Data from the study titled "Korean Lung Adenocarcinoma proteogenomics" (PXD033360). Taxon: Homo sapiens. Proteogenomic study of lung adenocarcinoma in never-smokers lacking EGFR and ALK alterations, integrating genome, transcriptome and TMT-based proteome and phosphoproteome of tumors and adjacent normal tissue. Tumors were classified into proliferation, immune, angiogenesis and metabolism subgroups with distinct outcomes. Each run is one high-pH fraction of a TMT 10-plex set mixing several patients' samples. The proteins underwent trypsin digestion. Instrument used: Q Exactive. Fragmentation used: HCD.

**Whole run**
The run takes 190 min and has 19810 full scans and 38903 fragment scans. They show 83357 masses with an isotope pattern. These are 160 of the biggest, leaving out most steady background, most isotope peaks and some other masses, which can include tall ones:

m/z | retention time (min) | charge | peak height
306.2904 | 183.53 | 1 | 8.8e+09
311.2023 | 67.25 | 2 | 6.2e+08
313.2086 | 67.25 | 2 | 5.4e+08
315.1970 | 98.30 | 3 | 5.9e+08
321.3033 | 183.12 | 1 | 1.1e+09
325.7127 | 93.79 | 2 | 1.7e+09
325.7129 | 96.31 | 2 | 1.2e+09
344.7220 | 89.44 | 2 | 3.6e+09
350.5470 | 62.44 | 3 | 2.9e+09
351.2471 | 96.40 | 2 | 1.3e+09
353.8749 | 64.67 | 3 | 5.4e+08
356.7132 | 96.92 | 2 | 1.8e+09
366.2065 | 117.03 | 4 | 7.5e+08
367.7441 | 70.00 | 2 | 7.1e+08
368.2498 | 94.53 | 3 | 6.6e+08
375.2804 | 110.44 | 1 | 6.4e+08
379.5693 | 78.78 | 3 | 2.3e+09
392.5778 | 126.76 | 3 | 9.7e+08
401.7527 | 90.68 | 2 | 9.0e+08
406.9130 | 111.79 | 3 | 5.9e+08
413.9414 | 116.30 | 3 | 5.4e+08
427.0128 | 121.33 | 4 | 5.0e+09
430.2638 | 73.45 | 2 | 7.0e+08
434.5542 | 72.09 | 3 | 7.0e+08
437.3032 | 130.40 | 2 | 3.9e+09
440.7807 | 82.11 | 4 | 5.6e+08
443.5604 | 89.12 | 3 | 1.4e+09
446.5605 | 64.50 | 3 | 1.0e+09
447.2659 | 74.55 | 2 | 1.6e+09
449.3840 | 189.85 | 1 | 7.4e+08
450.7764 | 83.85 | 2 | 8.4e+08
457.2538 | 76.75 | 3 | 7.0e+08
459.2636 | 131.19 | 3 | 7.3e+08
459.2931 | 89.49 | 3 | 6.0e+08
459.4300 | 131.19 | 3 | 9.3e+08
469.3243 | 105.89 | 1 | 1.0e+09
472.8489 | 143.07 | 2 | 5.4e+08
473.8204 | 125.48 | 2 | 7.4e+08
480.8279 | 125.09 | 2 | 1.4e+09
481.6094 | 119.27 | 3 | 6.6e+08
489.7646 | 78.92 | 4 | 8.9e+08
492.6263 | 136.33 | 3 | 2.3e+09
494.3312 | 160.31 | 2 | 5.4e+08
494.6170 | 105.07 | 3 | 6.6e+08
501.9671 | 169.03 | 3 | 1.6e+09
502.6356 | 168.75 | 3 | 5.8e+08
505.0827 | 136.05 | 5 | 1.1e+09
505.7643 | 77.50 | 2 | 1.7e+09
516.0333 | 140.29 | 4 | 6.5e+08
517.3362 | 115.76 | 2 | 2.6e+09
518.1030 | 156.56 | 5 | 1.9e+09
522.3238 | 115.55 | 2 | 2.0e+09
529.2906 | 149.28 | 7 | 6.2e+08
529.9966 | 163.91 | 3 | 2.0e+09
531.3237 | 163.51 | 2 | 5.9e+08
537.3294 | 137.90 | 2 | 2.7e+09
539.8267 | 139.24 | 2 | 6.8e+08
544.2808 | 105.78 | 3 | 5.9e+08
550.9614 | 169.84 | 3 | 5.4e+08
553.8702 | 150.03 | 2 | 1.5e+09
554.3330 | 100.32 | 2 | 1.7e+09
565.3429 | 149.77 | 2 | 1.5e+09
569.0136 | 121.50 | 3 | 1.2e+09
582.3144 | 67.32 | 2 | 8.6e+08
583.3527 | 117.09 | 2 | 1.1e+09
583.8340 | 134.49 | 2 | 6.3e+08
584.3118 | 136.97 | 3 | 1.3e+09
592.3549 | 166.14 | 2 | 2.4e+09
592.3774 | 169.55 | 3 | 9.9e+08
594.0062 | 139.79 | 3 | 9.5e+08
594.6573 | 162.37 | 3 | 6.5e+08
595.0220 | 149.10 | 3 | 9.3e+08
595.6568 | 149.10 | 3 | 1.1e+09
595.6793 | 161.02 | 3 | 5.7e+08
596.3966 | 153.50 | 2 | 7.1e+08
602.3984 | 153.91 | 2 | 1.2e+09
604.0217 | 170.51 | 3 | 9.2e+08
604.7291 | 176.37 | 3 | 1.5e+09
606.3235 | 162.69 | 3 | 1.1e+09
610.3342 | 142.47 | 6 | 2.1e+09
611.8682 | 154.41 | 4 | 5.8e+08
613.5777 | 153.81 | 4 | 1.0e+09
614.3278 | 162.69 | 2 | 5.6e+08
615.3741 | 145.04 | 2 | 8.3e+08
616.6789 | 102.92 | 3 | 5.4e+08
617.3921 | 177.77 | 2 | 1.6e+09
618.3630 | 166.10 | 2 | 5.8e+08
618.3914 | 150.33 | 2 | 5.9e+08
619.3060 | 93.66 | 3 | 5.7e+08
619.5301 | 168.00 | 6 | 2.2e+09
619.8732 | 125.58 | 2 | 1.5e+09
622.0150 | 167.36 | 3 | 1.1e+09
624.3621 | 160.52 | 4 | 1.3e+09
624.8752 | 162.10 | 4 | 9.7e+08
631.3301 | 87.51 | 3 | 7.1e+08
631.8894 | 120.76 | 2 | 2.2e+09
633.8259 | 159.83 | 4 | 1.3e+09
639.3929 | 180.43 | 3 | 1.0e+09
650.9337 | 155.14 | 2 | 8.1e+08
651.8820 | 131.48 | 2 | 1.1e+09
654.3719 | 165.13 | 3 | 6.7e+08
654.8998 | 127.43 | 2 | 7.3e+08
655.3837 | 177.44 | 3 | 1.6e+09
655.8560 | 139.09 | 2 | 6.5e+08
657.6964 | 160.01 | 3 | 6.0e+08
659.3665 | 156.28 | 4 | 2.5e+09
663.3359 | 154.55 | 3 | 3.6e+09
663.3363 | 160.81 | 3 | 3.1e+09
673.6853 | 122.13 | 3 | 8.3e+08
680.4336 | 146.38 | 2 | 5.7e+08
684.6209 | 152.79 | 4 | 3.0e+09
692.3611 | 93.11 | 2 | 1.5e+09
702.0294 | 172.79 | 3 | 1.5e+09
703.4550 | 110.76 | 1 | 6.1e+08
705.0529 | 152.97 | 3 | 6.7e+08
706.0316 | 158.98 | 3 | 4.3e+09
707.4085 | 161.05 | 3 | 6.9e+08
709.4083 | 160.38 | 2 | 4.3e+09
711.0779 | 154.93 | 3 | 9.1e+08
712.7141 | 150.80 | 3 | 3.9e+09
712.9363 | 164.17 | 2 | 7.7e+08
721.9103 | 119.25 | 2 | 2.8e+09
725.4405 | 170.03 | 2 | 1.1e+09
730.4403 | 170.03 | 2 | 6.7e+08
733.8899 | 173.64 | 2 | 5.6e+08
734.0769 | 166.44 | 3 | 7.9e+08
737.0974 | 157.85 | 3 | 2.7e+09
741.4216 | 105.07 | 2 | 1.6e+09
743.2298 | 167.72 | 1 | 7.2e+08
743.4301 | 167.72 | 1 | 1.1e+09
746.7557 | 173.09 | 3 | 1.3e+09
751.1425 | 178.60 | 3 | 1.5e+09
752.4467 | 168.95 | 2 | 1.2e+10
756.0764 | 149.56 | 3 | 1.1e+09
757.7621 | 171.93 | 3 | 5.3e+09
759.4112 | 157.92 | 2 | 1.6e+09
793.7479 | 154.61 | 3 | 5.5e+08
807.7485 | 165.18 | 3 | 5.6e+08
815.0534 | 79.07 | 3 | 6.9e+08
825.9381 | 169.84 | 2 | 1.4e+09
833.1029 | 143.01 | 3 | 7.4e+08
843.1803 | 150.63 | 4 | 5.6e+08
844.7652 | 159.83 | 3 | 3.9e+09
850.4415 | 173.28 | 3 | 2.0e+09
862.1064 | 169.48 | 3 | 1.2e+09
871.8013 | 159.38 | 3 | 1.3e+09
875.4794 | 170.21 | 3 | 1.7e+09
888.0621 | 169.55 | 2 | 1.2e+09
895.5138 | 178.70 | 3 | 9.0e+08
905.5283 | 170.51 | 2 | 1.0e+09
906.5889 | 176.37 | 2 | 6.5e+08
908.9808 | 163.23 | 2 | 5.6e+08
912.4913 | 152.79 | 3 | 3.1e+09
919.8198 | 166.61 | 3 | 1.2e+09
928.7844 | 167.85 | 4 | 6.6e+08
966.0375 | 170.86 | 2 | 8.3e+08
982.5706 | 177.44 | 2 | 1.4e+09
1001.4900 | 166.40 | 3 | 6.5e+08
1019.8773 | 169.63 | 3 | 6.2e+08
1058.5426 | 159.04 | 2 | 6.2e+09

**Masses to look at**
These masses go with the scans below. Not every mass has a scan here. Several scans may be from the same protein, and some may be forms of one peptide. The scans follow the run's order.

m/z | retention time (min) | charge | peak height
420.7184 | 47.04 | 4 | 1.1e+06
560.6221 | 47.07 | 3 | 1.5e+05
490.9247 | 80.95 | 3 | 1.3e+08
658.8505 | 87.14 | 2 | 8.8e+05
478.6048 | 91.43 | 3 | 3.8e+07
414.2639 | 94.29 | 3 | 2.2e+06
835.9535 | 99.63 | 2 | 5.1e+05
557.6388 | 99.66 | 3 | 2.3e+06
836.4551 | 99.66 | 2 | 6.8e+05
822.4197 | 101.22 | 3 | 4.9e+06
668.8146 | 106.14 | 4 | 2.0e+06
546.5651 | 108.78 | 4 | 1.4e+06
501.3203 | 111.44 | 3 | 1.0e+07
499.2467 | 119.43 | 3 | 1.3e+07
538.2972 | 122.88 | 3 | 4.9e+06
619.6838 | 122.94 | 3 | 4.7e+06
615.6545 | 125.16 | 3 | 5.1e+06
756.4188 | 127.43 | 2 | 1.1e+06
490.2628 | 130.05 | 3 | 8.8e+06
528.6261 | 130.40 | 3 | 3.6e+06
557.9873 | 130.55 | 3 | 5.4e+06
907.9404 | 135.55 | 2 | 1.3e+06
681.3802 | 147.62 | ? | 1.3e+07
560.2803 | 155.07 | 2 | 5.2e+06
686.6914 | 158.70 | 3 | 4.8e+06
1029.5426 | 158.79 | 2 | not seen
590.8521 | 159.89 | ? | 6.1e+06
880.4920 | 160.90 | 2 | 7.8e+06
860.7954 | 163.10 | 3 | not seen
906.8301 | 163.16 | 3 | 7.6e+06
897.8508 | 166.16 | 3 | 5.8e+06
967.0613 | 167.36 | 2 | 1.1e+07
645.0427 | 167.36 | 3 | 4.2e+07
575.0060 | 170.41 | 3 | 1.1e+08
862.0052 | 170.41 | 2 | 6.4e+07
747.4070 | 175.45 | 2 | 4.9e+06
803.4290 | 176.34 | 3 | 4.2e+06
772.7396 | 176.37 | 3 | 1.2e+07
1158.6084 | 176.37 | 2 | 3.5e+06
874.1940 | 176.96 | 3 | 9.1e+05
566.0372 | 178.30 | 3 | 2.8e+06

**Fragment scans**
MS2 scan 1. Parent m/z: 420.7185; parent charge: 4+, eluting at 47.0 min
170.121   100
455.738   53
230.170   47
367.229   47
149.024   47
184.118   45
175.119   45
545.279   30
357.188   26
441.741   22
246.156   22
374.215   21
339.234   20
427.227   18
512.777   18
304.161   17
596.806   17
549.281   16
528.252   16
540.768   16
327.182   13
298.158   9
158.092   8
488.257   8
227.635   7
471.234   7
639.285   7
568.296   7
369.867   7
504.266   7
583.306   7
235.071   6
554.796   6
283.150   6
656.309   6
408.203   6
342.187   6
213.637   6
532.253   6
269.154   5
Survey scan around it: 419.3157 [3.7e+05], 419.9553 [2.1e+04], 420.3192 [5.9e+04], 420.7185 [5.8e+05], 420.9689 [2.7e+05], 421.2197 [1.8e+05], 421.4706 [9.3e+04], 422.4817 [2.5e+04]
What each peak is:
y1 175.119
y2 246.156
y3 374.215
y4 488.257
y5 545.279
y10++ 549.281
b1 367.229
b1++ 184.118
b2++ 227.635
b3 583.306
b5++ 427.227
b6++ 455.738
b6+++ 304.161
b7++ 504.266
b8++ 568.296
b9++ 596.806
y1-NH3 158.092
y3-NH3 357.188
y4-NH3 471.234
y5-NH3 528.252
y6-NH3 656.309
y10-NH3++ 540.768
b3-H2O++ 283.150
a1 339.234
tag ion 230.170
Peptide matches:
* [+229.1629]-HSENRGPQGNQAR 99%

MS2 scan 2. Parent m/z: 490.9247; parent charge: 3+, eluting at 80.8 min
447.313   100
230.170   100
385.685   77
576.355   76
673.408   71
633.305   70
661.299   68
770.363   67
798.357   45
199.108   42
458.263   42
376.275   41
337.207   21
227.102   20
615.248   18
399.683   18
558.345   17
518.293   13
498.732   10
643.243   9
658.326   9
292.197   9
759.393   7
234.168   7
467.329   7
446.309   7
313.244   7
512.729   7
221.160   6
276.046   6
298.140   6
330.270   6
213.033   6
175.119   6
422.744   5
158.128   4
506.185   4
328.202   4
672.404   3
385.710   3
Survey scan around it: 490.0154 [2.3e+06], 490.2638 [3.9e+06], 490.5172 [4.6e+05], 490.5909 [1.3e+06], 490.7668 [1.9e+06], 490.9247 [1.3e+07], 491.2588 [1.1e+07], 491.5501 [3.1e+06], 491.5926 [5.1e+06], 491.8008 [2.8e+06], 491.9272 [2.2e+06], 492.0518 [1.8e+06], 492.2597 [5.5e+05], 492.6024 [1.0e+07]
What each peak is: -
Peptide matches: unknown

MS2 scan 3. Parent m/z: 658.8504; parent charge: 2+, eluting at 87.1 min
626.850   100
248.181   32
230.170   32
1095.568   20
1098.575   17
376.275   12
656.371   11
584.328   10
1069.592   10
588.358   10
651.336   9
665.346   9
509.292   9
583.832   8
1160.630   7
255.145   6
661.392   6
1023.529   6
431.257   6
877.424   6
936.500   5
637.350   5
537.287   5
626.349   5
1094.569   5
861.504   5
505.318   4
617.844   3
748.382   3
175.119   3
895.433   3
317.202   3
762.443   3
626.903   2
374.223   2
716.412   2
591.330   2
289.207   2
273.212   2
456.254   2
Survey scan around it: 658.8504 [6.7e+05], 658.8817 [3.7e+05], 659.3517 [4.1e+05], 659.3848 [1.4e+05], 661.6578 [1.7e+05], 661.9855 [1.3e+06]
What each peak is:
y1 376.275
y2 505.318
b1 317.202
b2 374.223
b3 537.287
b4 665.346
y3-CH4SO 588.358
y4-CH4SO 716.412
y6-CH4SO 936.500
b5-CH4SO 748.382
b6-CH4SO 877.424
a1 289.207
a3 509.292
a4 637.350
precursor-CH4SO++ 626.850
tag ion 230.170
Peptide matches:
* [+229.1629]-SGYQM[+15.9949]EK[+229.1629] 90%

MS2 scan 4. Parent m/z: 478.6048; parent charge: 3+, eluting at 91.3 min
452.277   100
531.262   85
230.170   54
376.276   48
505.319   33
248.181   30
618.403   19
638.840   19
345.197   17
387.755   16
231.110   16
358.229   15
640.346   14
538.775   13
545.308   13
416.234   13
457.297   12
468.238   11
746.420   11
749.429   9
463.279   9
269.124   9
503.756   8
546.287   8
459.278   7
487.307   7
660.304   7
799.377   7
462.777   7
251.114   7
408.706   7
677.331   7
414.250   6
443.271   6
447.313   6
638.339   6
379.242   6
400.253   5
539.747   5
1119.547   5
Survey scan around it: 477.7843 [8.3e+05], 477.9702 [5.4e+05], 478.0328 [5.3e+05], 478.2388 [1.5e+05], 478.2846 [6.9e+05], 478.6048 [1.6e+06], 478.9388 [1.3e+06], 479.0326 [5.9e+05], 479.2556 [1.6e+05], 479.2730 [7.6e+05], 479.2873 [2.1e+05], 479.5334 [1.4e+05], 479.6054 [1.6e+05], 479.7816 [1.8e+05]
What each peak is:
y1 376.276
y2 505.319
y3 618.403
y4++ 387.755
y5++ 452.277
y7++ 545.308
b1 345.197
b2 416.234
b3 531.262
b4 660.304
b5++ 408.706
y2-H2O 487.307
y4-NH3++ 379.242
y5-H2O++ 443.271
b5-NH3 799.377
tag ion 230.170
Peptide matches:
* [+229.1629]-DADERIEK[+229.1629] 99%

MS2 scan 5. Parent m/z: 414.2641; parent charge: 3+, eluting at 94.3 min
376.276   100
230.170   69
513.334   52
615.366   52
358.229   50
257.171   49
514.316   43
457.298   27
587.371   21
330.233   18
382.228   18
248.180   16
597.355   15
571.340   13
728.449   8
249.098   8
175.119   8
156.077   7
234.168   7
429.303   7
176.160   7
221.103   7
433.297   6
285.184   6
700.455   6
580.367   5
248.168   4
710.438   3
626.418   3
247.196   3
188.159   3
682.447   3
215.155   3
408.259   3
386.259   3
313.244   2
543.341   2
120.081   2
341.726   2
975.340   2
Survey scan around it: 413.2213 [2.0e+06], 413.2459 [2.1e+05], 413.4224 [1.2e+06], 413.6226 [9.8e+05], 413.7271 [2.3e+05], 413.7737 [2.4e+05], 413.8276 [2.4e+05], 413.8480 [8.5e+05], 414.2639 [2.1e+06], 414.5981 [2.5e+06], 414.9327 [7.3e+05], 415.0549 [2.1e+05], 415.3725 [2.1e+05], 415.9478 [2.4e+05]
What each peak is:
y1 376.276
y2 513.334
y2++ 257.171
y3 626.418
b1 358.229
b2 457.298
b3 514.316
b4 615.366
b5 728.449
b4-H2O 597.355
b5-H2O 710.438
a1 330.233
a2 429.303
a4 587.371
a5 700.455
precursor-H2O+++ 408.259
tag ion 230.170
Peptide matches:
* [+229.1629]-QVGTLHK[+229.1629] 99%

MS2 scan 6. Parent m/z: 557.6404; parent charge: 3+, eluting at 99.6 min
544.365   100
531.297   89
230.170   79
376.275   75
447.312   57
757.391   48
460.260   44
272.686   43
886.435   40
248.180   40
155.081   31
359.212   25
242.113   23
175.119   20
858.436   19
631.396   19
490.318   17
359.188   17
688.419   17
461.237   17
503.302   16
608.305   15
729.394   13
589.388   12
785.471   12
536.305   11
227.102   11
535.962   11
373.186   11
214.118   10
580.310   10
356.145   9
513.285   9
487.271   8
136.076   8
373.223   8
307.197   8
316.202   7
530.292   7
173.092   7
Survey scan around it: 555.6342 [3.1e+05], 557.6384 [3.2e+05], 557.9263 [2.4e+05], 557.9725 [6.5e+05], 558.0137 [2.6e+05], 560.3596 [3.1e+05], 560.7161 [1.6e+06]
What each peak is:
y1 376.275
y2 447.312
y3 544.365
y3++ 272.686
y4 631.396
y4++ 316.202
y5 688.419
y6 785.471
b1 359.212
b2 460.260
b3 531.297
b5 757.391
b6 886.435
y4-H2O++ 307.197
b3-H2O 513.285
a3 503.302
a5 729.394
a6 858.436
int. PG 155.081
int. TA 173.092
int. PE 227.102
int. PGS 242.113
int. PEE 356.145
tag ion 230.170
Peptide matches:
* [+229.1629]-ETAPEEPGSPAK[+229.1629] 99%

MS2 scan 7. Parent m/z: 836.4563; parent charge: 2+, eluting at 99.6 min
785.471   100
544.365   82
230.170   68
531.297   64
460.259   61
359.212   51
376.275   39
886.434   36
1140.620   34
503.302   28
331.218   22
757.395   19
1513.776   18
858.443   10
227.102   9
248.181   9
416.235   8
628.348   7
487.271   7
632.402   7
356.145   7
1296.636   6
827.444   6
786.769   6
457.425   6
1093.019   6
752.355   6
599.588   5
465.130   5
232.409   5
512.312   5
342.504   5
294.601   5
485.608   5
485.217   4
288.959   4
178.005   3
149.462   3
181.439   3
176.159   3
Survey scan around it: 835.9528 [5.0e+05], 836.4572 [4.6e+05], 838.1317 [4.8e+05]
What each peak is:
y1 376.275
y3 544.365
y6 785.471
b1 359.212
b2 460.259
b3 531.297
b4 628.348
b5 757.395
b6 886.434
a1 331.218
a3 503.302
a6 858.443
precursor-NH3++ 827.444
int. PE 227.102
int. PEE 356.145
tag ion 230.170
Peptide matches:
* [+229.1629]-ETAPEEPGSPAK[+229.1629] with an M+1 precursor 99%

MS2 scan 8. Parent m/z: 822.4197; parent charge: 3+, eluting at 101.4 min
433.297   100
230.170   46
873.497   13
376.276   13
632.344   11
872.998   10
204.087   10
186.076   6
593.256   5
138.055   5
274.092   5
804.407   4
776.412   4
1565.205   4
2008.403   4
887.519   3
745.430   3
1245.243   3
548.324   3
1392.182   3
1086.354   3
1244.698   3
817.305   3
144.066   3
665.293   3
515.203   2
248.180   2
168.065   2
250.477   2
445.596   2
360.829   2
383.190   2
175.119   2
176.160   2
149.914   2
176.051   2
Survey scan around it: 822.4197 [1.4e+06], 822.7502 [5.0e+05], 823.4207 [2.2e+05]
What each peak is: -
Peptide matches: unassigned

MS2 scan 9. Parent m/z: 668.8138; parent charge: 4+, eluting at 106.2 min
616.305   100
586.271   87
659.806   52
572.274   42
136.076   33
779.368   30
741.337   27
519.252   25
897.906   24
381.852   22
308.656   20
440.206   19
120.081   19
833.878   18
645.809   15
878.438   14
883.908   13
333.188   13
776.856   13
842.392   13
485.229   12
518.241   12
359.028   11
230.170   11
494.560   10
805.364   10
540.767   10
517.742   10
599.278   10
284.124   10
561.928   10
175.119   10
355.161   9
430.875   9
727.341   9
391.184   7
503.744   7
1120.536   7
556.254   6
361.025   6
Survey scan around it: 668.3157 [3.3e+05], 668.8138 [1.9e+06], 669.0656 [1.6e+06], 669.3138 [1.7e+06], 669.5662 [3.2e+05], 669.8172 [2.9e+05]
What each peak is:
y1 175.119
y3 333.188
y5 519.252
y6 616.305
y6++ 308.656
y7 779.368
y8 878.438
y11 1120.536
b6++ 517.742
b7++ 586.271
b7+++ 391.184
b8++ 659.806
b8+++ 440.206
b9++ 741.337
b9+++ 494.560
b10++ 776.856
b10+++ 518.241
b11++ 805.364
b12++ 833.878
b12+++ 556.254
b13++ 897.906
y6-NH3 599.278
int. PGE 284.124
int. PGEA 355.161
imm. F 120.081
imm. Y 136.076
tag ion 230.170
Peptide matches:
* [+229.1629]-TREEEC[+57.0215]HFYAGGQVYPGEASR 99%

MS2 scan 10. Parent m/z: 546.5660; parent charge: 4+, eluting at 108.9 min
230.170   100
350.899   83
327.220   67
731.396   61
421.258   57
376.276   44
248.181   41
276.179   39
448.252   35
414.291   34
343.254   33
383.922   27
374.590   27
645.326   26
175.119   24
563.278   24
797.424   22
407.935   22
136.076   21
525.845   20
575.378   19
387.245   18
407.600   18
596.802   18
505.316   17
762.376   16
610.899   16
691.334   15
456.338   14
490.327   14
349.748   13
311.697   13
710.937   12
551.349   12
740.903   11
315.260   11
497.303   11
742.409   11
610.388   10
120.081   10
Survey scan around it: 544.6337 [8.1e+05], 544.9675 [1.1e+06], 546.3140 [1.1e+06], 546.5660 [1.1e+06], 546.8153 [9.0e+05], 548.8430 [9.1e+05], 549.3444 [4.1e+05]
What each peak is:
y1 175.119
y4 448.252
y5 563.278
y6 691.334
y7 762.376
b1 343.254
b2 414.291
b3 551.349
b3++ 276.179
b4++ 311.697
b5++ 490.327
b5+++ 327.220
b6++ 525.845
b6+++ 350.899
b7++ 575.378
b7+++ 383.922
b8++ 610.899
b8+++ 407.600
b10++ 710.937
a1 315.260
tag ion 230.170
b8+++ iso1 407.935
Peptide matches:
* [+229.1629]-IAHAK[+229.1629]AVAAEAQDTATR with an M+1 precursor 99%

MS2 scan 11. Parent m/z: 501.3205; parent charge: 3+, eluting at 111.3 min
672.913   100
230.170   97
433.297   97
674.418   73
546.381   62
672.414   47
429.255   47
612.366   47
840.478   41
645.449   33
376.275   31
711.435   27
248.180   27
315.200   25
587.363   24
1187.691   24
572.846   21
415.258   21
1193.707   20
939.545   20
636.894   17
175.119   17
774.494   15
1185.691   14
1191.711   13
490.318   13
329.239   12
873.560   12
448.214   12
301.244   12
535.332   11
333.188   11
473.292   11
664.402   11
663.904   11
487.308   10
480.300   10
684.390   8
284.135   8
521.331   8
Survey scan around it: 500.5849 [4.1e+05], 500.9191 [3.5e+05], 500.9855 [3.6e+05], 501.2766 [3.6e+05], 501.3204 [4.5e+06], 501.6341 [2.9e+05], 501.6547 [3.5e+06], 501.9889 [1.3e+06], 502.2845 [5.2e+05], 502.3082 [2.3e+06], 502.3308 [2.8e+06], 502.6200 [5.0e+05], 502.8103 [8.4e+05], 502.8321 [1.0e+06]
What each peak is:
y1 376.275
y2 433.297
y3 546.381
y4 645.449
y5 774.494
y6 873.560
y9++ 587.363
b1 329.239
b3 473.292
b4++ 315.200
b6++ 429.255
b8++ 535.332
b4-NH3 612.366
b5-NH3 711.435
b6-NH3 840.478
b7-NH3 939.545
a1 301.244
tag ion 230.170
Peptide matches:
* [+229.1629]-VGSRVEVIGK[+229.1629] 99%

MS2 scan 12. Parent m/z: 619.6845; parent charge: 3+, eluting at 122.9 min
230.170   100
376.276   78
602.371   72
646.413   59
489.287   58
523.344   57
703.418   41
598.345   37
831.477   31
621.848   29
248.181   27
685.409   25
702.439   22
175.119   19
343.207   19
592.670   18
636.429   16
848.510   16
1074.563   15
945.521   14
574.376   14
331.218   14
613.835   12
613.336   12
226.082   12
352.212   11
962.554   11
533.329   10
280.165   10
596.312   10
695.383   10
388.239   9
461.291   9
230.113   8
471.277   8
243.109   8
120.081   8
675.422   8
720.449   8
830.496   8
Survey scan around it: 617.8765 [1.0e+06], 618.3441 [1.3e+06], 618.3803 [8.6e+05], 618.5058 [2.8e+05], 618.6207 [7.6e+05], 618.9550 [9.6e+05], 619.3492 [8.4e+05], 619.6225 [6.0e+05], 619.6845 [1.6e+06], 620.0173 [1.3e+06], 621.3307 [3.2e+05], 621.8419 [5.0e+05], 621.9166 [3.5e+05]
What each peak is:
y1 376.276
y2 523.344
y3 636.429
b1 331.218
b2 388.239
b3 489.287
b4 602.371
b5 703.418
b6 831.477
b7 945.521
b8 1074.563
y5-CH4SO 848.510
y6-CH4SO 962.554
b3-H2O 471.277
b5-H2O 685.409
a3 461.291
a4 574.376
a5 675.422
precursor-CH4SO+++ 598.345
int. TQ 230.113
int. QN 243.109
imm. F 120.081
tag ion 230.170
Peptide matches:
* [+229.1629]-TGTLTQNEM[+15.9949]IFK[+229.1629] 90%

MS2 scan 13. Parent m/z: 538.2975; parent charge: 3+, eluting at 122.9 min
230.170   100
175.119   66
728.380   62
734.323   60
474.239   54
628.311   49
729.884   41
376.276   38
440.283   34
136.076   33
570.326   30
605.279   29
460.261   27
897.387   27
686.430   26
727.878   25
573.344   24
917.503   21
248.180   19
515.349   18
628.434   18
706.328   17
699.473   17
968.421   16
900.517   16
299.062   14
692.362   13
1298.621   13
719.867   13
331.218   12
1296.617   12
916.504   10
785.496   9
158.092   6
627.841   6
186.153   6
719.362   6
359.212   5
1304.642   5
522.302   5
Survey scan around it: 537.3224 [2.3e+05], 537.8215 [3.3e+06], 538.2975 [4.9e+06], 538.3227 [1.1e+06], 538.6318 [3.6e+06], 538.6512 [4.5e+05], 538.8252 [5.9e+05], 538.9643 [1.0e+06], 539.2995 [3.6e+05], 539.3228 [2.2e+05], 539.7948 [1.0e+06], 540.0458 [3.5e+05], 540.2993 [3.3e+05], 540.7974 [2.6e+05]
What each peak is:
y1 376.276
y5++ 440.283
y7++ 570.326
y8++ 627.841
b1 359.212
b2 474.239
b3 605.279
b4 734.323
b5 897.387
b6 968.421
y2-NH3 515.349
y3-NH3 628.434
y4-NH3 699.473
a1 331.218
a4 706.328
imm. Y 136.076
tag ion 230.170
Peptide matches:
* [+229.1629]-EDMEYALRK[+229.1629] 99%

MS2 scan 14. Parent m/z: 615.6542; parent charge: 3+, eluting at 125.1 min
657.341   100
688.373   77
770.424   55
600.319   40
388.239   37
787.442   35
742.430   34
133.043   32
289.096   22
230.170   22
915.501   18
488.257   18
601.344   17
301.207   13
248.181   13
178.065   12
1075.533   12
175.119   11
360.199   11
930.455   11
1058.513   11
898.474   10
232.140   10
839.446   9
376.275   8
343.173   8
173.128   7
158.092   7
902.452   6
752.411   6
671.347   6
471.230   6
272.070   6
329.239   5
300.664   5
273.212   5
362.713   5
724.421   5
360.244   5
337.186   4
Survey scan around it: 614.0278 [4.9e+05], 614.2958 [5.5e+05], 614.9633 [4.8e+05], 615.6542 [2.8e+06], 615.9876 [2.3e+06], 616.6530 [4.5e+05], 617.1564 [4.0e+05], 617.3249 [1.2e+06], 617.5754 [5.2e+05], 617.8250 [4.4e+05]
What each peak is:
y1 175.119
y2 232.140
y3 360.199
y4 488.257
y5 601.344
y6 688.373
y7 787.442
y8 915.501
y9 1075.533
b1 301.207
b2 388.239
b4 600.319
b5 657.341
b6 770.424
b7 930.455
b8 1058.513
y1-NH3 158.092
y3-NH3 343.173
y4-NH3 471.230
y6-NH3 671.347
y8-NH3 898.474
b6-H2O 752.411
a1 273.212
a2 360.244
a6 742.430
int. C[+57.0215]Q 289.096
imm. C(cam) 133.043
tag ion 230.170
Peptide matches:
* [+229.1629]-ASPDGLC[+57.0215]QVSLQQGR 99%

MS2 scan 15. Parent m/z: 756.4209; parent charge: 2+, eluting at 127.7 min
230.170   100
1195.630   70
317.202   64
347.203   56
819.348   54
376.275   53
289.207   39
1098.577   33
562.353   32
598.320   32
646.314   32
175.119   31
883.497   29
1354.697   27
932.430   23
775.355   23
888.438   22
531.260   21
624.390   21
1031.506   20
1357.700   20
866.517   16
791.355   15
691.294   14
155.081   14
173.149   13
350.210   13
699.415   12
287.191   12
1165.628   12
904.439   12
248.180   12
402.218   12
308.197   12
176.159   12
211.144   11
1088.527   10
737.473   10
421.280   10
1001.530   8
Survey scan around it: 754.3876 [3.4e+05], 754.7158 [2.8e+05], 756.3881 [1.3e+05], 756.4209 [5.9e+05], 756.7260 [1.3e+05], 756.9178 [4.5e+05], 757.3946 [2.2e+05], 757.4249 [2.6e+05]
What each peak is:
y1 175.119
y3 347.203
y6 646.314
y7 775.355
y8 888.438
y9 1001.530
y10 1098.577
y11 1195.630
y11++ 598.320
b1 317.202
b4 624.390
b5 737.473
b6 866.517
b9 1165.628
a1 289.207
int. PL 211.144
int. PPL 308.197
int. PPLL 421.280
tag ion 230.170
Peptide matches:
* [+229.1629]-SPPLLESPDATR 90%

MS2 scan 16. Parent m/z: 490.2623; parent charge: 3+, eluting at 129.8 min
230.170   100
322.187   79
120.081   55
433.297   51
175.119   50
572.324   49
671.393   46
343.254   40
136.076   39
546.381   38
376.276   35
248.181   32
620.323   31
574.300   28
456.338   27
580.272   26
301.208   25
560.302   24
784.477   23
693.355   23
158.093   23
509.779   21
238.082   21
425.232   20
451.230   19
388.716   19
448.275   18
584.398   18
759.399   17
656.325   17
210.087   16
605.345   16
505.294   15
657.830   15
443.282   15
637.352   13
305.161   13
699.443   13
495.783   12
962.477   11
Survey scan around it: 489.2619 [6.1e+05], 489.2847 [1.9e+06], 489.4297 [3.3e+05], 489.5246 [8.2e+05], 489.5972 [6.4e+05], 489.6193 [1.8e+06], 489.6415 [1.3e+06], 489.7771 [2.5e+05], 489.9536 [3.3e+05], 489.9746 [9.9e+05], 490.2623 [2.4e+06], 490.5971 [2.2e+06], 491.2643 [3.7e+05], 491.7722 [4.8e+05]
What each peak is:
y1 175.119
y2 322.187
y3 451.230
y4 580.272
y5 693.355
y6++ 425.232
b1 301.208
b2 448.275
b3 505.294
b4 620.323
b5++ 388.716
b7++ 509.779
b8++ 574.300
y1-NH3 158.093
y2-NH3 305.161
b5-NH3 759.399
imm. F 120.081
tag ion 230.170
Peptide matches:
* [+229.1629]-AFGDRLEEFR 99%

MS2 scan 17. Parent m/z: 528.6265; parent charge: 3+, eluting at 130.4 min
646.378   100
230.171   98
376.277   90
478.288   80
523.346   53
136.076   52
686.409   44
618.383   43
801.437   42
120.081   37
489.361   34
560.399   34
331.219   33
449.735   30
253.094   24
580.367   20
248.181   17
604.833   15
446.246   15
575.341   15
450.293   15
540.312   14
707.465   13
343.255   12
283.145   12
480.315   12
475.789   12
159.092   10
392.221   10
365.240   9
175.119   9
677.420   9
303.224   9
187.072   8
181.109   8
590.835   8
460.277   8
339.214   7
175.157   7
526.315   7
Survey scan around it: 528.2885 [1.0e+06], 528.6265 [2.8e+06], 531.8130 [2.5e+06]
What each peak is:
y1 376.277
y2 523.346
y3 686.409
y4 801.437
b1 331.219
b2 478.288
b3 575.341
b4 646.378
b5++ 392.221
b6++ 449.735
b2-H2O 460.277
a1 303.224
a2 450.293
a4 618.383
int. HD 253.094
imm. F 120.081
imm. Y 136.076
tag ion 230.171
Peptide matches:
* [+229.1629]-TFPAHDYFK[+229.1629] 99%

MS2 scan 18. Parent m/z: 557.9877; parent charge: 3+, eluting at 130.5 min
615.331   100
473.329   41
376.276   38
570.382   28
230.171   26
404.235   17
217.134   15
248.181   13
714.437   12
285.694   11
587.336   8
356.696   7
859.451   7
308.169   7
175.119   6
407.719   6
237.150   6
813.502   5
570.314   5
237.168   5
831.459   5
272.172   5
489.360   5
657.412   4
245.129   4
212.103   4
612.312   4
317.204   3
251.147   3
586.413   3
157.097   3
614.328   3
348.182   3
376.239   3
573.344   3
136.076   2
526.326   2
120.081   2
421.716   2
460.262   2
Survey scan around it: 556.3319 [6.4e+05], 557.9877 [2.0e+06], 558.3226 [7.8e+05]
What each peak is:
y1 376.276
y2 473.329
y2++ 237.168
y3 570.382
y3++ 285.694
y4 657.412
y5 714.437
y6 813.502
b1 317.204
b2 404.235
b4 615.331
b6 859.451
a2 376.239
a4 587.336
a6 831.459
int. VG 157.097
int. PN 212.103
int. PF-CO 217.134
int. PF 245.129
int. PNPFVG 612.312
imm. F 120.081
tag ion 230.171
Peptide matches:
* [+229.1629]-SSPNPFVGSPPK[+229.1629] 99%

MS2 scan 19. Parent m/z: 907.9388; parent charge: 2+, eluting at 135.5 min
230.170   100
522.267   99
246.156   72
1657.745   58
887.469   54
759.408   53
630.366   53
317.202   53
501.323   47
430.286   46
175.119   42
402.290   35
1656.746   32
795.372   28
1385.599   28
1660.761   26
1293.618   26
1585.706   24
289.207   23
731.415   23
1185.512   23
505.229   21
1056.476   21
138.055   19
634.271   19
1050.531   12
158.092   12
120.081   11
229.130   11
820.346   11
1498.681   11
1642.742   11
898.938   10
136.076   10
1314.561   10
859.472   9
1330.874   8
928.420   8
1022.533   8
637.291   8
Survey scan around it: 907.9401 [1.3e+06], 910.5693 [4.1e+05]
What each peak is:
y1 175.119
y2 246.156
y4 522.267
y5 637.291
y7 928.420
y8 1056.476
y9 1185.512
y10 1314.561
y11 1385.599
y12 1498.681
b1 317.202
b2 430.286
b3 501.323
b4 630.366
b5 759.408
b6 887.469
b7 1050.531
b9 1293.618
y1-NH3 158.092
y2-NH3 229.130
a1 289.207
a2 402.290
a5 731.415
a6 859.472
a7 1022.533
precursor-H2O++ 898.938
imm. F 120.081
imm. Y 136.076
tag ion 230.170
Peptide matches:
* [+229.1629]-SLAEEQYQDFEAR 99%

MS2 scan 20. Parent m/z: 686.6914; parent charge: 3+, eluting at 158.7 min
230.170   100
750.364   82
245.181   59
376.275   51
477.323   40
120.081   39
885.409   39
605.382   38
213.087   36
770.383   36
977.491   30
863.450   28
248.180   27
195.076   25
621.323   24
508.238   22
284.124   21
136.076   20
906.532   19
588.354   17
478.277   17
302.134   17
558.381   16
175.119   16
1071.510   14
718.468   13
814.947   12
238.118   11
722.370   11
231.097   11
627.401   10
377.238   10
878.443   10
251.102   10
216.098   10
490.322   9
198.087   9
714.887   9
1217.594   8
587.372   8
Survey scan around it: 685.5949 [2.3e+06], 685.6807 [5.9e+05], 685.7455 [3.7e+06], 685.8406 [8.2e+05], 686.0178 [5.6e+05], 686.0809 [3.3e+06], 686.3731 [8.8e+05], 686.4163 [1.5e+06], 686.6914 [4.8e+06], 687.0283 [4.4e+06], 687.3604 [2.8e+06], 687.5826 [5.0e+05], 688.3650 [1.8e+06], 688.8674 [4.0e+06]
What each peak is:
y1 175.119
y4 478.277
y6 770.383
y7 885.409
y9 1071.510
y10++ 714.887
y12++ 814.947
b2 231.097
b3 302.134
b2-H2O 213.087
b3-H2O 284.124
int. SLK[+229.1629] 558.381
imm. F 120.081
imm. Y 136.076
tag ion 230.170
Peptide matches:
* [+42.0106]-STAQSLK[+229.1629]SVDYEVFGR 90%

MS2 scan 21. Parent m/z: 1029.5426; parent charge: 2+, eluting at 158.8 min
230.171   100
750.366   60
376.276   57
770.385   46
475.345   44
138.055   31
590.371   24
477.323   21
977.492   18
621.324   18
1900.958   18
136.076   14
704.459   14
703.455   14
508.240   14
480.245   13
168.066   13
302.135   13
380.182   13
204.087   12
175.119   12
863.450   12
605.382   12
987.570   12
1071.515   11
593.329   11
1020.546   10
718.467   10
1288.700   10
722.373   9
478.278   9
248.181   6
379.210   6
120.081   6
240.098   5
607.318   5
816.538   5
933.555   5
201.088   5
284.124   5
The same neutral mass as scan 20, in a different charge state and at about the same time. The peaks in common include that scan's b3, y1, y4, y6 and y9.
What each peak is:
y1 175.119
y3 379.210
y4 478.278
y5 607.318
y6 770.385
y9 1071.515
b3 302.135
b7 987.570
b10 1288.700
b3-H2O 284.124
imm. F 120.081
imm. Y 136.076
tag ion 230.171
Peptide matches:
* [+42.0106]-STAQSLK[+229.1629]SVDYEVFGR 90%

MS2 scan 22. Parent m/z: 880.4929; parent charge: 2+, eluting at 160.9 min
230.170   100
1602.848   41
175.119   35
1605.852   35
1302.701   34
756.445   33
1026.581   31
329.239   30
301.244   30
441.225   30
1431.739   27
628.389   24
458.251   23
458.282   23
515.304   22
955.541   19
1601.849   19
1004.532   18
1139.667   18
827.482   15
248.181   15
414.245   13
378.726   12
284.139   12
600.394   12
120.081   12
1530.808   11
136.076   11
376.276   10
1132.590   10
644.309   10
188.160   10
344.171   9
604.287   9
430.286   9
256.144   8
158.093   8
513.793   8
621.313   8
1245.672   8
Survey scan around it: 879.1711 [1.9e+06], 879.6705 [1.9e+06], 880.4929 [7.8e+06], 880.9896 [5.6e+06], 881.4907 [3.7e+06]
What each peak is:
y1 175.119
y3 458.251
y4 621.313
y8 1004.532
y9 1132.590
y10 1245.672
y12 1431.739
b1 329.239
b2 458.282
b3 515.304
b4 628.389
b5 756.445
b6 827.482
b7 955.541
b8 1026.581
b9 1139.667
y1-NH3 158.093
y2-NH3 344.171
y3-NH3 441.225
y4-NH3 604.287
a1 301.244
a2 430.286
a4 600.394
int. PW-CO 256.144
int. PW 284.139
imm. Y 136.076
tag ion 230.170
Peptide matches:
* [+229.1629]-VEGLQAQALYPWR 90%

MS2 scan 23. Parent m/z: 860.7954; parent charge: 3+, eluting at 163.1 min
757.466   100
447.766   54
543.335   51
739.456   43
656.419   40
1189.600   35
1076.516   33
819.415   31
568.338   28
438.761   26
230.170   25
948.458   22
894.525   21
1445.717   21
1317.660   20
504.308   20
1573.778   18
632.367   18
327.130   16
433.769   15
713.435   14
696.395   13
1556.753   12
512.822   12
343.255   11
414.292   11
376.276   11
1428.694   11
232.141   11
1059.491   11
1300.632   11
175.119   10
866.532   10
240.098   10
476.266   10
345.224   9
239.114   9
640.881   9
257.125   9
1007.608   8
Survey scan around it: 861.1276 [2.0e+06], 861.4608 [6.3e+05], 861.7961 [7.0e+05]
What each peak is:
y1 175.119
y2 232.141
y3 345.224
y4 476.266
y7 819.415
y8 948.458
y9 1076.516
y10 1189.600
y11 1317.660
y12 1445.717
y13 1573.778
b1 343.255
b2 414.292
b3 543.335
b4 656.419
b5 757.466
b6 894.525
b6++ 447.766
b7 1007.608
b7++ 504.308
b8++ 568.338
b9++ 632.367
b10++ 696.395
y9-NH3 1059.491
y11-NH3 1300.632
y12-NH3 1428.694
y13-NH3 1556.753
b5-H2O 739.456
b6-H2O++ 438.761
a6 866.532
int. TH 239.114
int. QQ 257.125
tag ion 230.170
Peptide matches:
* [+229.1629]-IAEITHLQQQLQESQQMLGR 99%

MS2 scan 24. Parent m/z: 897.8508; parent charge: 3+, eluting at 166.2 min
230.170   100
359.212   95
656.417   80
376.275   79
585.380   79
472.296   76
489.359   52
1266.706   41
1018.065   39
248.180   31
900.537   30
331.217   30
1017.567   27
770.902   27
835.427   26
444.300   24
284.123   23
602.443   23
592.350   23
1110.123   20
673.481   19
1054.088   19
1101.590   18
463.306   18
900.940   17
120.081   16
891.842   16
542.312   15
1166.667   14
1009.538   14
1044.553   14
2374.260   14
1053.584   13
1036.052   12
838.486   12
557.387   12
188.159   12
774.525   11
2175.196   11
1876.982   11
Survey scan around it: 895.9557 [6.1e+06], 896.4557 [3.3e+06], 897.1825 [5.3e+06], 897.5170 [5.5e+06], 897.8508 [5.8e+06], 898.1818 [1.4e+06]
What each peak is:
y1 376.275
y2 489.359
y3 602.443
y4 673.481
y5 774.525
y16++ 1017.567
b1 359.212
b2 472.296
b3 585.380
b4 656.417
b6 900.537
b17++ 1044.553
a1 331.217
a2 444.300
a3 557.387
imm. F 120.081
tag ion 230.170
y16++ iso1 1018.065
Peptide matches:
* [+229.1629]-EILAPFPVRDETFGNTALLK[+229.1629] with an M+2 precursor 95%

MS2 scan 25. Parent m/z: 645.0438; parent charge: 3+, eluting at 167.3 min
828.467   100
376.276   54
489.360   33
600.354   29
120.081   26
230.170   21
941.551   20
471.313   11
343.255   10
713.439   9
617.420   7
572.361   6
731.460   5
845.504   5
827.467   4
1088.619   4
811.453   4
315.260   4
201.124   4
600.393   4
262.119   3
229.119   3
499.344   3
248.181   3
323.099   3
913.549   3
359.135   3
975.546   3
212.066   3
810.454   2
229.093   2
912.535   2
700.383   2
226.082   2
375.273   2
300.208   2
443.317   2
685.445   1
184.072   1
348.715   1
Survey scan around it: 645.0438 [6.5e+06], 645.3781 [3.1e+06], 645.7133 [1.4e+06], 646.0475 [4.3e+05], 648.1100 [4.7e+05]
What each peak is:
y1 376.276
y2 489.360
y3 617.420
y4 731.460
y5 845.504
b1 343.255
b2 471.313
b3 600.354
b4 713.439
b5 828.467
b6 941.551
b7 1088.619
y3-NH3 600.393
y6-NH3 975.546
b5-H2O 810.454
a1 315.260
a2 443.317
a3 572.361
a4 685.445
int. ID-CO 201.124
int. NN 229.093
int. ID 229.119
int. FN 262.119
imm. F 120.081
tag ion 230.170
Peptide matches:
* [+229.1629]-LQEIDIFNNQLK[+229.1629] 99%

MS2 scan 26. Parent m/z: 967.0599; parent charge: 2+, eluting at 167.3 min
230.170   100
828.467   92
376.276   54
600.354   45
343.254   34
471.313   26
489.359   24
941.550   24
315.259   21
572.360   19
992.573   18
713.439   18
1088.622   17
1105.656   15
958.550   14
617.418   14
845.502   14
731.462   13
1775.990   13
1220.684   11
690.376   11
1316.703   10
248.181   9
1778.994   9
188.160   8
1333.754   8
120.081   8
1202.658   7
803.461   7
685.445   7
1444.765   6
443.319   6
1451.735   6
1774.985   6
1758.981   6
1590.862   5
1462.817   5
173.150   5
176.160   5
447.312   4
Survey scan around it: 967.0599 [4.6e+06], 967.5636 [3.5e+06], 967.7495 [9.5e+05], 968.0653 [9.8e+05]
The same neutral mass as scan 25, at another charge and at about the same time. Shared peaks include scan 25's b5, b6, b7, y1, y2, y3, y4 and y5.
What each peak is:
y1 376.276
y2 489.359
y3 617.418
y4 731.462
y5 845.502
y6 992.573
y7 1105.656
y8 1220.684
y10 1462.817
y11 1590.862
b1 343.254
b2 471.313
b3 600.354
b4 713.439
b5 828.467
b6 941.550
b7 1088.622
b8 1202.658
b9 1316.703
b10 1444.765
a1 315.259
a2 443.319
a3 572.360
a4 685.445
precursor-NH3++ 958.550
imm. F 120.081
tag ion 230.170
Peptide matches:
* [+229.1629]-LQEIDIFNNQLK[+229.1629] 99%

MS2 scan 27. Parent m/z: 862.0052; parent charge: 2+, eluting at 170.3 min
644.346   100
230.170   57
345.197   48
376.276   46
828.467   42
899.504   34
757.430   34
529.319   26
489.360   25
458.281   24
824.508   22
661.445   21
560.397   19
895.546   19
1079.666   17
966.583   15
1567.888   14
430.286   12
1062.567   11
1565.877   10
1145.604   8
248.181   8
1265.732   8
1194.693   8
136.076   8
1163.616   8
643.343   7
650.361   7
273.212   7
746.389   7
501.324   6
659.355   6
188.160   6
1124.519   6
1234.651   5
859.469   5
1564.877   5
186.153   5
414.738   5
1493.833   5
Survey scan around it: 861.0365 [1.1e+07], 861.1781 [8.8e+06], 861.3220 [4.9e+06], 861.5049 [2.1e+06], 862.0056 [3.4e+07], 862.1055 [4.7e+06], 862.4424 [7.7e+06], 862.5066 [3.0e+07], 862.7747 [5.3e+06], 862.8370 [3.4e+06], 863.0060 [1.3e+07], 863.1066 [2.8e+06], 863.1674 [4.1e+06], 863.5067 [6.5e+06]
What each peak is:
y1 376.276
y2 489.360
y3 560.397
y4 661.445
y5 824.508
y6 895.546
y7 966.583
y8 1079.666
y9 1194.693
y10 1265.732
b1 345.197
b2 458.281
b3 529.319
b4 644.346
b5 757.430
b6 828.467
b7 899.504
b8 1062.567
b9 1163.616
b10 1234.651
b9-H2O 1145.604
a2 430.286
a3 501.324
imm. Y 136.076
tag ion 230.170
Peptide matches:
* [+229.1629]-DLADLAAYTALK[+229.1629] 99%
Another precursor seems to contribute: [+229.1629]-SVNESLNNLFITEEDYQALR [z=3] - y5 650.361, b4 659.355, b5 746.389, b6 859.469, y9 1124.519

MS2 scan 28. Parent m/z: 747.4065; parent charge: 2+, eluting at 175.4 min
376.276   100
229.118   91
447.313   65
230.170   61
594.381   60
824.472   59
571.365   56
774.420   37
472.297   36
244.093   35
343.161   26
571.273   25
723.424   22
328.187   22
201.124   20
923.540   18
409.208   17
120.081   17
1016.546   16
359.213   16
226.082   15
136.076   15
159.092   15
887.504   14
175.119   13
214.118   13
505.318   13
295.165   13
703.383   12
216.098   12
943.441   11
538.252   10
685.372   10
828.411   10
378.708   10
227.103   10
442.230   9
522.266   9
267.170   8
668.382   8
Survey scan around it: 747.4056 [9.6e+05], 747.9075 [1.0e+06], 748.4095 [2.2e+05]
What each peak is: -
Peptide matches: no peptide assigned
Seems to contain ions of: [+229.1629]-GDLSTALEVAIDC[+57.0215]YEK[+229.1629] [z=3] - y1 376.276, y2 505.318, y3 668.382, b5 703.383, b6 774.420, y4 828.411, b7 887.504, y5 943.441, b8 1016.546

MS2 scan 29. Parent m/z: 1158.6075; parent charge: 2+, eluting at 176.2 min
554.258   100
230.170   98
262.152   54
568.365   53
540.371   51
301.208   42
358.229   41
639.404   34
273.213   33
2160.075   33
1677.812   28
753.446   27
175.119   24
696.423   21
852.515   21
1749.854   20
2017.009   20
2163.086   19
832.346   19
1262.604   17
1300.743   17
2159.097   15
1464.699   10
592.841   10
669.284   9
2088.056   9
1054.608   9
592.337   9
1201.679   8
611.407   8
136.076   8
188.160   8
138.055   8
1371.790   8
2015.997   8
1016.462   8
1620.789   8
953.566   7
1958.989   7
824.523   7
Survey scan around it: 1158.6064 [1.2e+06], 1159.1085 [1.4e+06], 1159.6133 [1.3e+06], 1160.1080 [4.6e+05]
What each peak is:
y1 175.119
y2 262.152
y4 554.258
y5 669.284
y6 832.346
y8 1016.462
y10 1262.604
y12 1464.699
y14 1620.789
y15 1677.812
y18 1958.989
y19 2015.997
b1 301.208
b2 358.229
b4 568.365
b5 639.404
b6 696.423
b7 753.446
b8 852.515
b9 953.566
b10 1054.608
b11 1201.679
b12 1300.743
b13 1371.790
a1 273.213
a4 540.371
a5 611.407
a8 824.523
imm. Y 136.076
tag ion 230.170
Peptide matches:
* [+229.1629]-AGPLAGGVTTFVALYDYESR 99%

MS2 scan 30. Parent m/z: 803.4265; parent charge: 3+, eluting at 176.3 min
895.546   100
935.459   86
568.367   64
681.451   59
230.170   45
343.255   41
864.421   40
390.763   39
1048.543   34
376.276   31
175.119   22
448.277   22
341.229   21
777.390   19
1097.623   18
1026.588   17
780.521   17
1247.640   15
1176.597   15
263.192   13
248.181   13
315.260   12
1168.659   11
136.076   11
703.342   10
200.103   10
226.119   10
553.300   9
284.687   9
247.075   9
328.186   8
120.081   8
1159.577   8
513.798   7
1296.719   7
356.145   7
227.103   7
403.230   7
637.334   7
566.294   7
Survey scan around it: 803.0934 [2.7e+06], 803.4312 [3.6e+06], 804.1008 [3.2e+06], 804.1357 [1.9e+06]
What each peak is:
y1 175.119
y3 403.230
y4 566.294
y5 637.334
b1 343.255
b3 568.367
b4 681.451
b5 780.521
b6 895.546
b7 1026.588
b8 1097.623
b9 1168.659
b10 1296.719
y7-CH4SO 777.390
y8-CH4SO 864.421
y9-CH4SO 935.459
y10-CH4SO 1048.543
y11-CH4SO 1176.597
y12-CH4SO 1247.640
a1 315.260
int. AQ 200.103
int. PQ 226.119
int. DM 247.075
int. LVD 328.186
int. PQLVD 553.300
imm. Y 136.076
tag ion 230.170
Peptide matches:
* [+229.1629]-LPQLVDMAAQIASGM[+15.9949]AYVER 90%

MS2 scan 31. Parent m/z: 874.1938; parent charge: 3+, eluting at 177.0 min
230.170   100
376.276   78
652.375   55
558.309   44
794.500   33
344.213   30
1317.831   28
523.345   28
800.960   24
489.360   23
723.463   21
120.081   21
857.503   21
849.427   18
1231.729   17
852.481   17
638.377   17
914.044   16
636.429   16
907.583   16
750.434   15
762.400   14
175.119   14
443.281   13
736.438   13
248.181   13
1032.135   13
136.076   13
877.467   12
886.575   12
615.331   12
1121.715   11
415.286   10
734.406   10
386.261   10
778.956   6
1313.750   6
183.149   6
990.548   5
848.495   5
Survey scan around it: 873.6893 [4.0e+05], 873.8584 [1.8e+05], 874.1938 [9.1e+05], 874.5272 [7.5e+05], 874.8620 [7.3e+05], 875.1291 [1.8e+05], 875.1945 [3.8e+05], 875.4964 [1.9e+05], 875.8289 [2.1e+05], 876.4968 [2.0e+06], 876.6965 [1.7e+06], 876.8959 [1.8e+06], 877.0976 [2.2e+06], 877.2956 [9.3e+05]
What each peak is:
y1 376.276
y2 523.345
y3 636.429
y4 723.463
y5 794.500
y6 907.583
y8 1121.715
y10 1317.831
y12++ 886.575
y15++ 1032.135
b1 344.213
b2 443.281
b3 558.309
b4 615.331
b5 762.400
b6 849.427
b8++ 652.375
b10++ 750.434
b11++ 800.960
b12++ 857.503
b13++ 914.044
b12-H2O++ 848.495
a2 415.286
a5 734.406
imm. F 120.081
tag ion 230.170
Peptide matches:
* [+229.1629]-NVDGFSPK[+229.1629]PVTLLASLFK[+229.1629] 99%

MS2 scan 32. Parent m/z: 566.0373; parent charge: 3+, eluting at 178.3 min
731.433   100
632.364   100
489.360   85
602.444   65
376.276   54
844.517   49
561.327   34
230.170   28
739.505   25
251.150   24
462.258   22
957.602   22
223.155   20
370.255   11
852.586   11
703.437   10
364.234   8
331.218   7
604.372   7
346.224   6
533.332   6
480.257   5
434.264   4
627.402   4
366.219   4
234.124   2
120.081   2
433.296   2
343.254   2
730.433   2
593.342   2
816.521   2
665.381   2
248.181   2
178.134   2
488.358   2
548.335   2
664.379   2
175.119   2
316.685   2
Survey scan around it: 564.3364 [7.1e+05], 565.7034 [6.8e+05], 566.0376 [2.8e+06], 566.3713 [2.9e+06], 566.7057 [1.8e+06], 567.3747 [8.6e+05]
What each peak is:
y1 376.276
y2 489.360
y3 602.444
y4 739.505
y4++ 370.255
y5 852.586
b1 331.218
b2 462.258
b3 561.327
b4 632.364
b5 731.433
b6 844.517
b7 957.602
b9++ 604.372
a2 434.264
a3 533.332
a5 703.437
a6 816.521
int. LH-CO 223.155
int. LH 251.150
int. ILH 364.234
tag ion 230.170
Peptide matches:
* [+229.1629]-TMVAVILHLLK[+229.1629] 99%

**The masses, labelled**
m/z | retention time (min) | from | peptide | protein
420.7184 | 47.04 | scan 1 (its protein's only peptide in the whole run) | [+229.1629]-HSENRGPQGNQAR | ATG2B (rests on one peptide)
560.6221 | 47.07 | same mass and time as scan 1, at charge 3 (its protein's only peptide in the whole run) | [+229.1629]-HSENRGPQGNQAR | ATG2B (rests on one peptide)
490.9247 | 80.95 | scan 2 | not assigned | -
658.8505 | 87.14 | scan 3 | [+229.1629]-SGYQM[+15.9949]EK[+229.1629] | TRNT1
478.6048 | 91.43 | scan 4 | [+229.1629]-DADERIEK[+229.1629] | DCTN1
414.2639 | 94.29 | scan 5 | [+229.1629]-QVGTLHK[+229.1629] | ESRP2
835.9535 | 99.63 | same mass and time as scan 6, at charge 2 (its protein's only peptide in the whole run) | [+229.1629]-ETAPEEPGSPAK[+229.1629] | ADD2 (rests on one peptide)
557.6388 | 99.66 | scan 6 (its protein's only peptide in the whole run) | [+229.1629]-ETAPEEPGSPAK[+229.1629] | ADD2 (rests on one peptide)
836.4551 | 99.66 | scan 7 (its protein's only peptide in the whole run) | [+229.1629]-ETAPEEPGSPAK[+229.1629] with an M+1 precursor | ADD2 (rests on one peptide)
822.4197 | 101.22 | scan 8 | not assigned | -
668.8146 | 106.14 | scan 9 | [+229.1629]-TREEEC[+57.0215]HFYAGGQVYPGEASR | PRDX4
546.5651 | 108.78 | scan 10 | [+229.1629]-IAHAK[+229.1629]AVAAEAQDTATR with an M+1 precursor | LAMA5
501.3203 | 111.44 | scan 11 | [+229.1629]-VGSRVEVIGK[+229.1629] | DCTN1
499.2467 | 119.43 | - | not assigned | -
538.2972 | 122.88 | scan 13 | [+229.1629]-EDMEYALRK[+229.1629] | SRSF9
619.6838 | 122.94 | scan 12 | [+229.1629]-TGTLTQNEM[+15.9949]IFK[+229.1629] | ATP9A (or a close relative)
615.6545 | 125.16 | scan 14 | [+229.1629]-ASPDGLC[+57.0215]QVSLQQGR | LAMA5
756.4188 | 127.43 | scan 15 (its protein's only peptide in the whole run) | [+229.1629]-SPPLLESPDATR | SNX17 (rests on one peptide)
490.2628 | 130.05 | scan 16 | [+229.1629]-AFGDRLEEFR | PRDX4
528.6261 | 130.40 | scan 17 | [+229.1629]-TFPAHDYFK[+229.1629] | RABGAP1 (or a close relative)
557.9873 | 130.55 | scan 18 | [+229.1629]-SSPNPFVGSPPK[+229.1629] | DAB2
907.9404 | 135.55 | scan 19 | [+229.1629]-SLAEEQYQDFEAR | ATP9A
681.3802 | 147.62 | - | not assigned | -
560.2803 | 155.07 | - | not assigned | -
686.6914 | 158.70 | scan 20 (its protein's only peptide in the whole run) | [+42.0106]-STAQSLK[+229.1629]SVDYEVFGR | ACYP2 (rests on one peptide)
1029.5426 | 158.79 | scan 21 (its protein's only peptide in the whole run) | [+42.0106]-STAQSLK[+229.1629]SVDYEVFGR | ACYP2 (rests on one peptide)
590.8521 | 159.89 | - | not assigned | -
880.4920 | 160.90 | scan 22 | [+229.1629]-VEGLQAQALYPWR | ITSN1
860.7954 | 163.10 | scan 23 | [+229.1629]-IAEITHLQQQLQESQQMLGR | ITSN1
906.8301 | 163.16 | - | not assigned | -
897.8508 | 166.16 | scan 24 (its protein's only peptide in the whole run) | [+229.1629]-EILAPFPVRDETFGNTALLK[+229.1629] with an M+2 precursor | SYTL2 (rests on one peptide)
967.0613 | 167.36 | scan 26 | [+229.1629]-LQEIDIFNNQLK[+229.1629] | ITSN1
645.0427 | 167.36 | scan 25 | [+229.1629]-LQEIDIFNNQLK[+229.1629] | ITSN1
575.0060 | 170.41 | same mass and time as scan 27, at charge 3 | [+229.1629]-DLADLAAYTALK[+229.1629] | LAMA5
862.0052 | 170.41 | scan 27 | [+229.1629]-DLADLAAYTALK[+229.1629] | LAMA5
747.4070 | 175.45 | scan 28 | not assigned | -
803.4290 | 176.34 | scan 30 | [+229.1629]-LPQLVDMAAQIASGM[+15.9949]AYVER | SRC
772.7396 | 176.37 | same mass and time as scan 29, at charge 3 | [+229.1629]-AGPLAGGVTTFVALYDYESR | SRC
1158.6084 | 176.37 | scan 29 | [+229.1629]-AGPLAGGVTTFVALYDYESR | SRC
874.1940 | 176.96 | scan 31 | [+229.1629]-NVDGFSPK[+229.1629]PVTLLASLFK[+229.1629] | TRNT1
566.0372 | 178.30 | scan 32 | [+229.1629]-TMVAVILHLLK[+229.1629] | ESRP2

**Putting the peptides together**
- Scans 3 and 31: 2 peptides of CCA tRNA nucleotidyltransferase 1, mitochondrial (TRNT1, Q96Q11). These scans cover residues 284-301 and 418-424 of its 434 residues.
- Scans 4 and 11: 2 peptides of Dynactin subunit 1 (DCTN1, Q14203). These scans cover residues 29-38 and 986-993 of its 1278 residues.
- Scans 5 and 32: 2 peptides of Epithelial splicing regulatory protein 2 (ESRP2, Q9H6T0). These scans cover residues 66-72 and 205-215 of its 727 residues.
- Scans 9 and 16: 2 peptides of Peroxiredoxin-4 (PRDX4, Q13162). These scans cover residues 46-66 and 130-139 of its 271 residues.
- Scans 10, 14 and 27: 3 peptides of Laminin subunit alpha-5 (LAMA5, O15230). These scans cover residues 2629-2645, 2752-2763 and 3166-3180 of its 3695 residues.
- Scans 12 and 19: 2 peptides of Probable phospholipid-transporting ATPase IIA (ATP9A, O75110). These scans cover residues 393-404 and 605-617 of its 1047 residues. 1 of the peptides could also come from a close relative.
- Scans 22, 23, 25 and 26: 3 peptides of Intersectin-1 (ITSN1, Q15811). These scans cover residues 521-540, 597-608 and 913-925 of its 1721 residues.
- Scans 29 and 30: 2 peptides of Proto-oncogene tyrosine-protein kinase Src (SRC, P12931). These scans cover residues 79-98 and 363-382 of its 536 residues.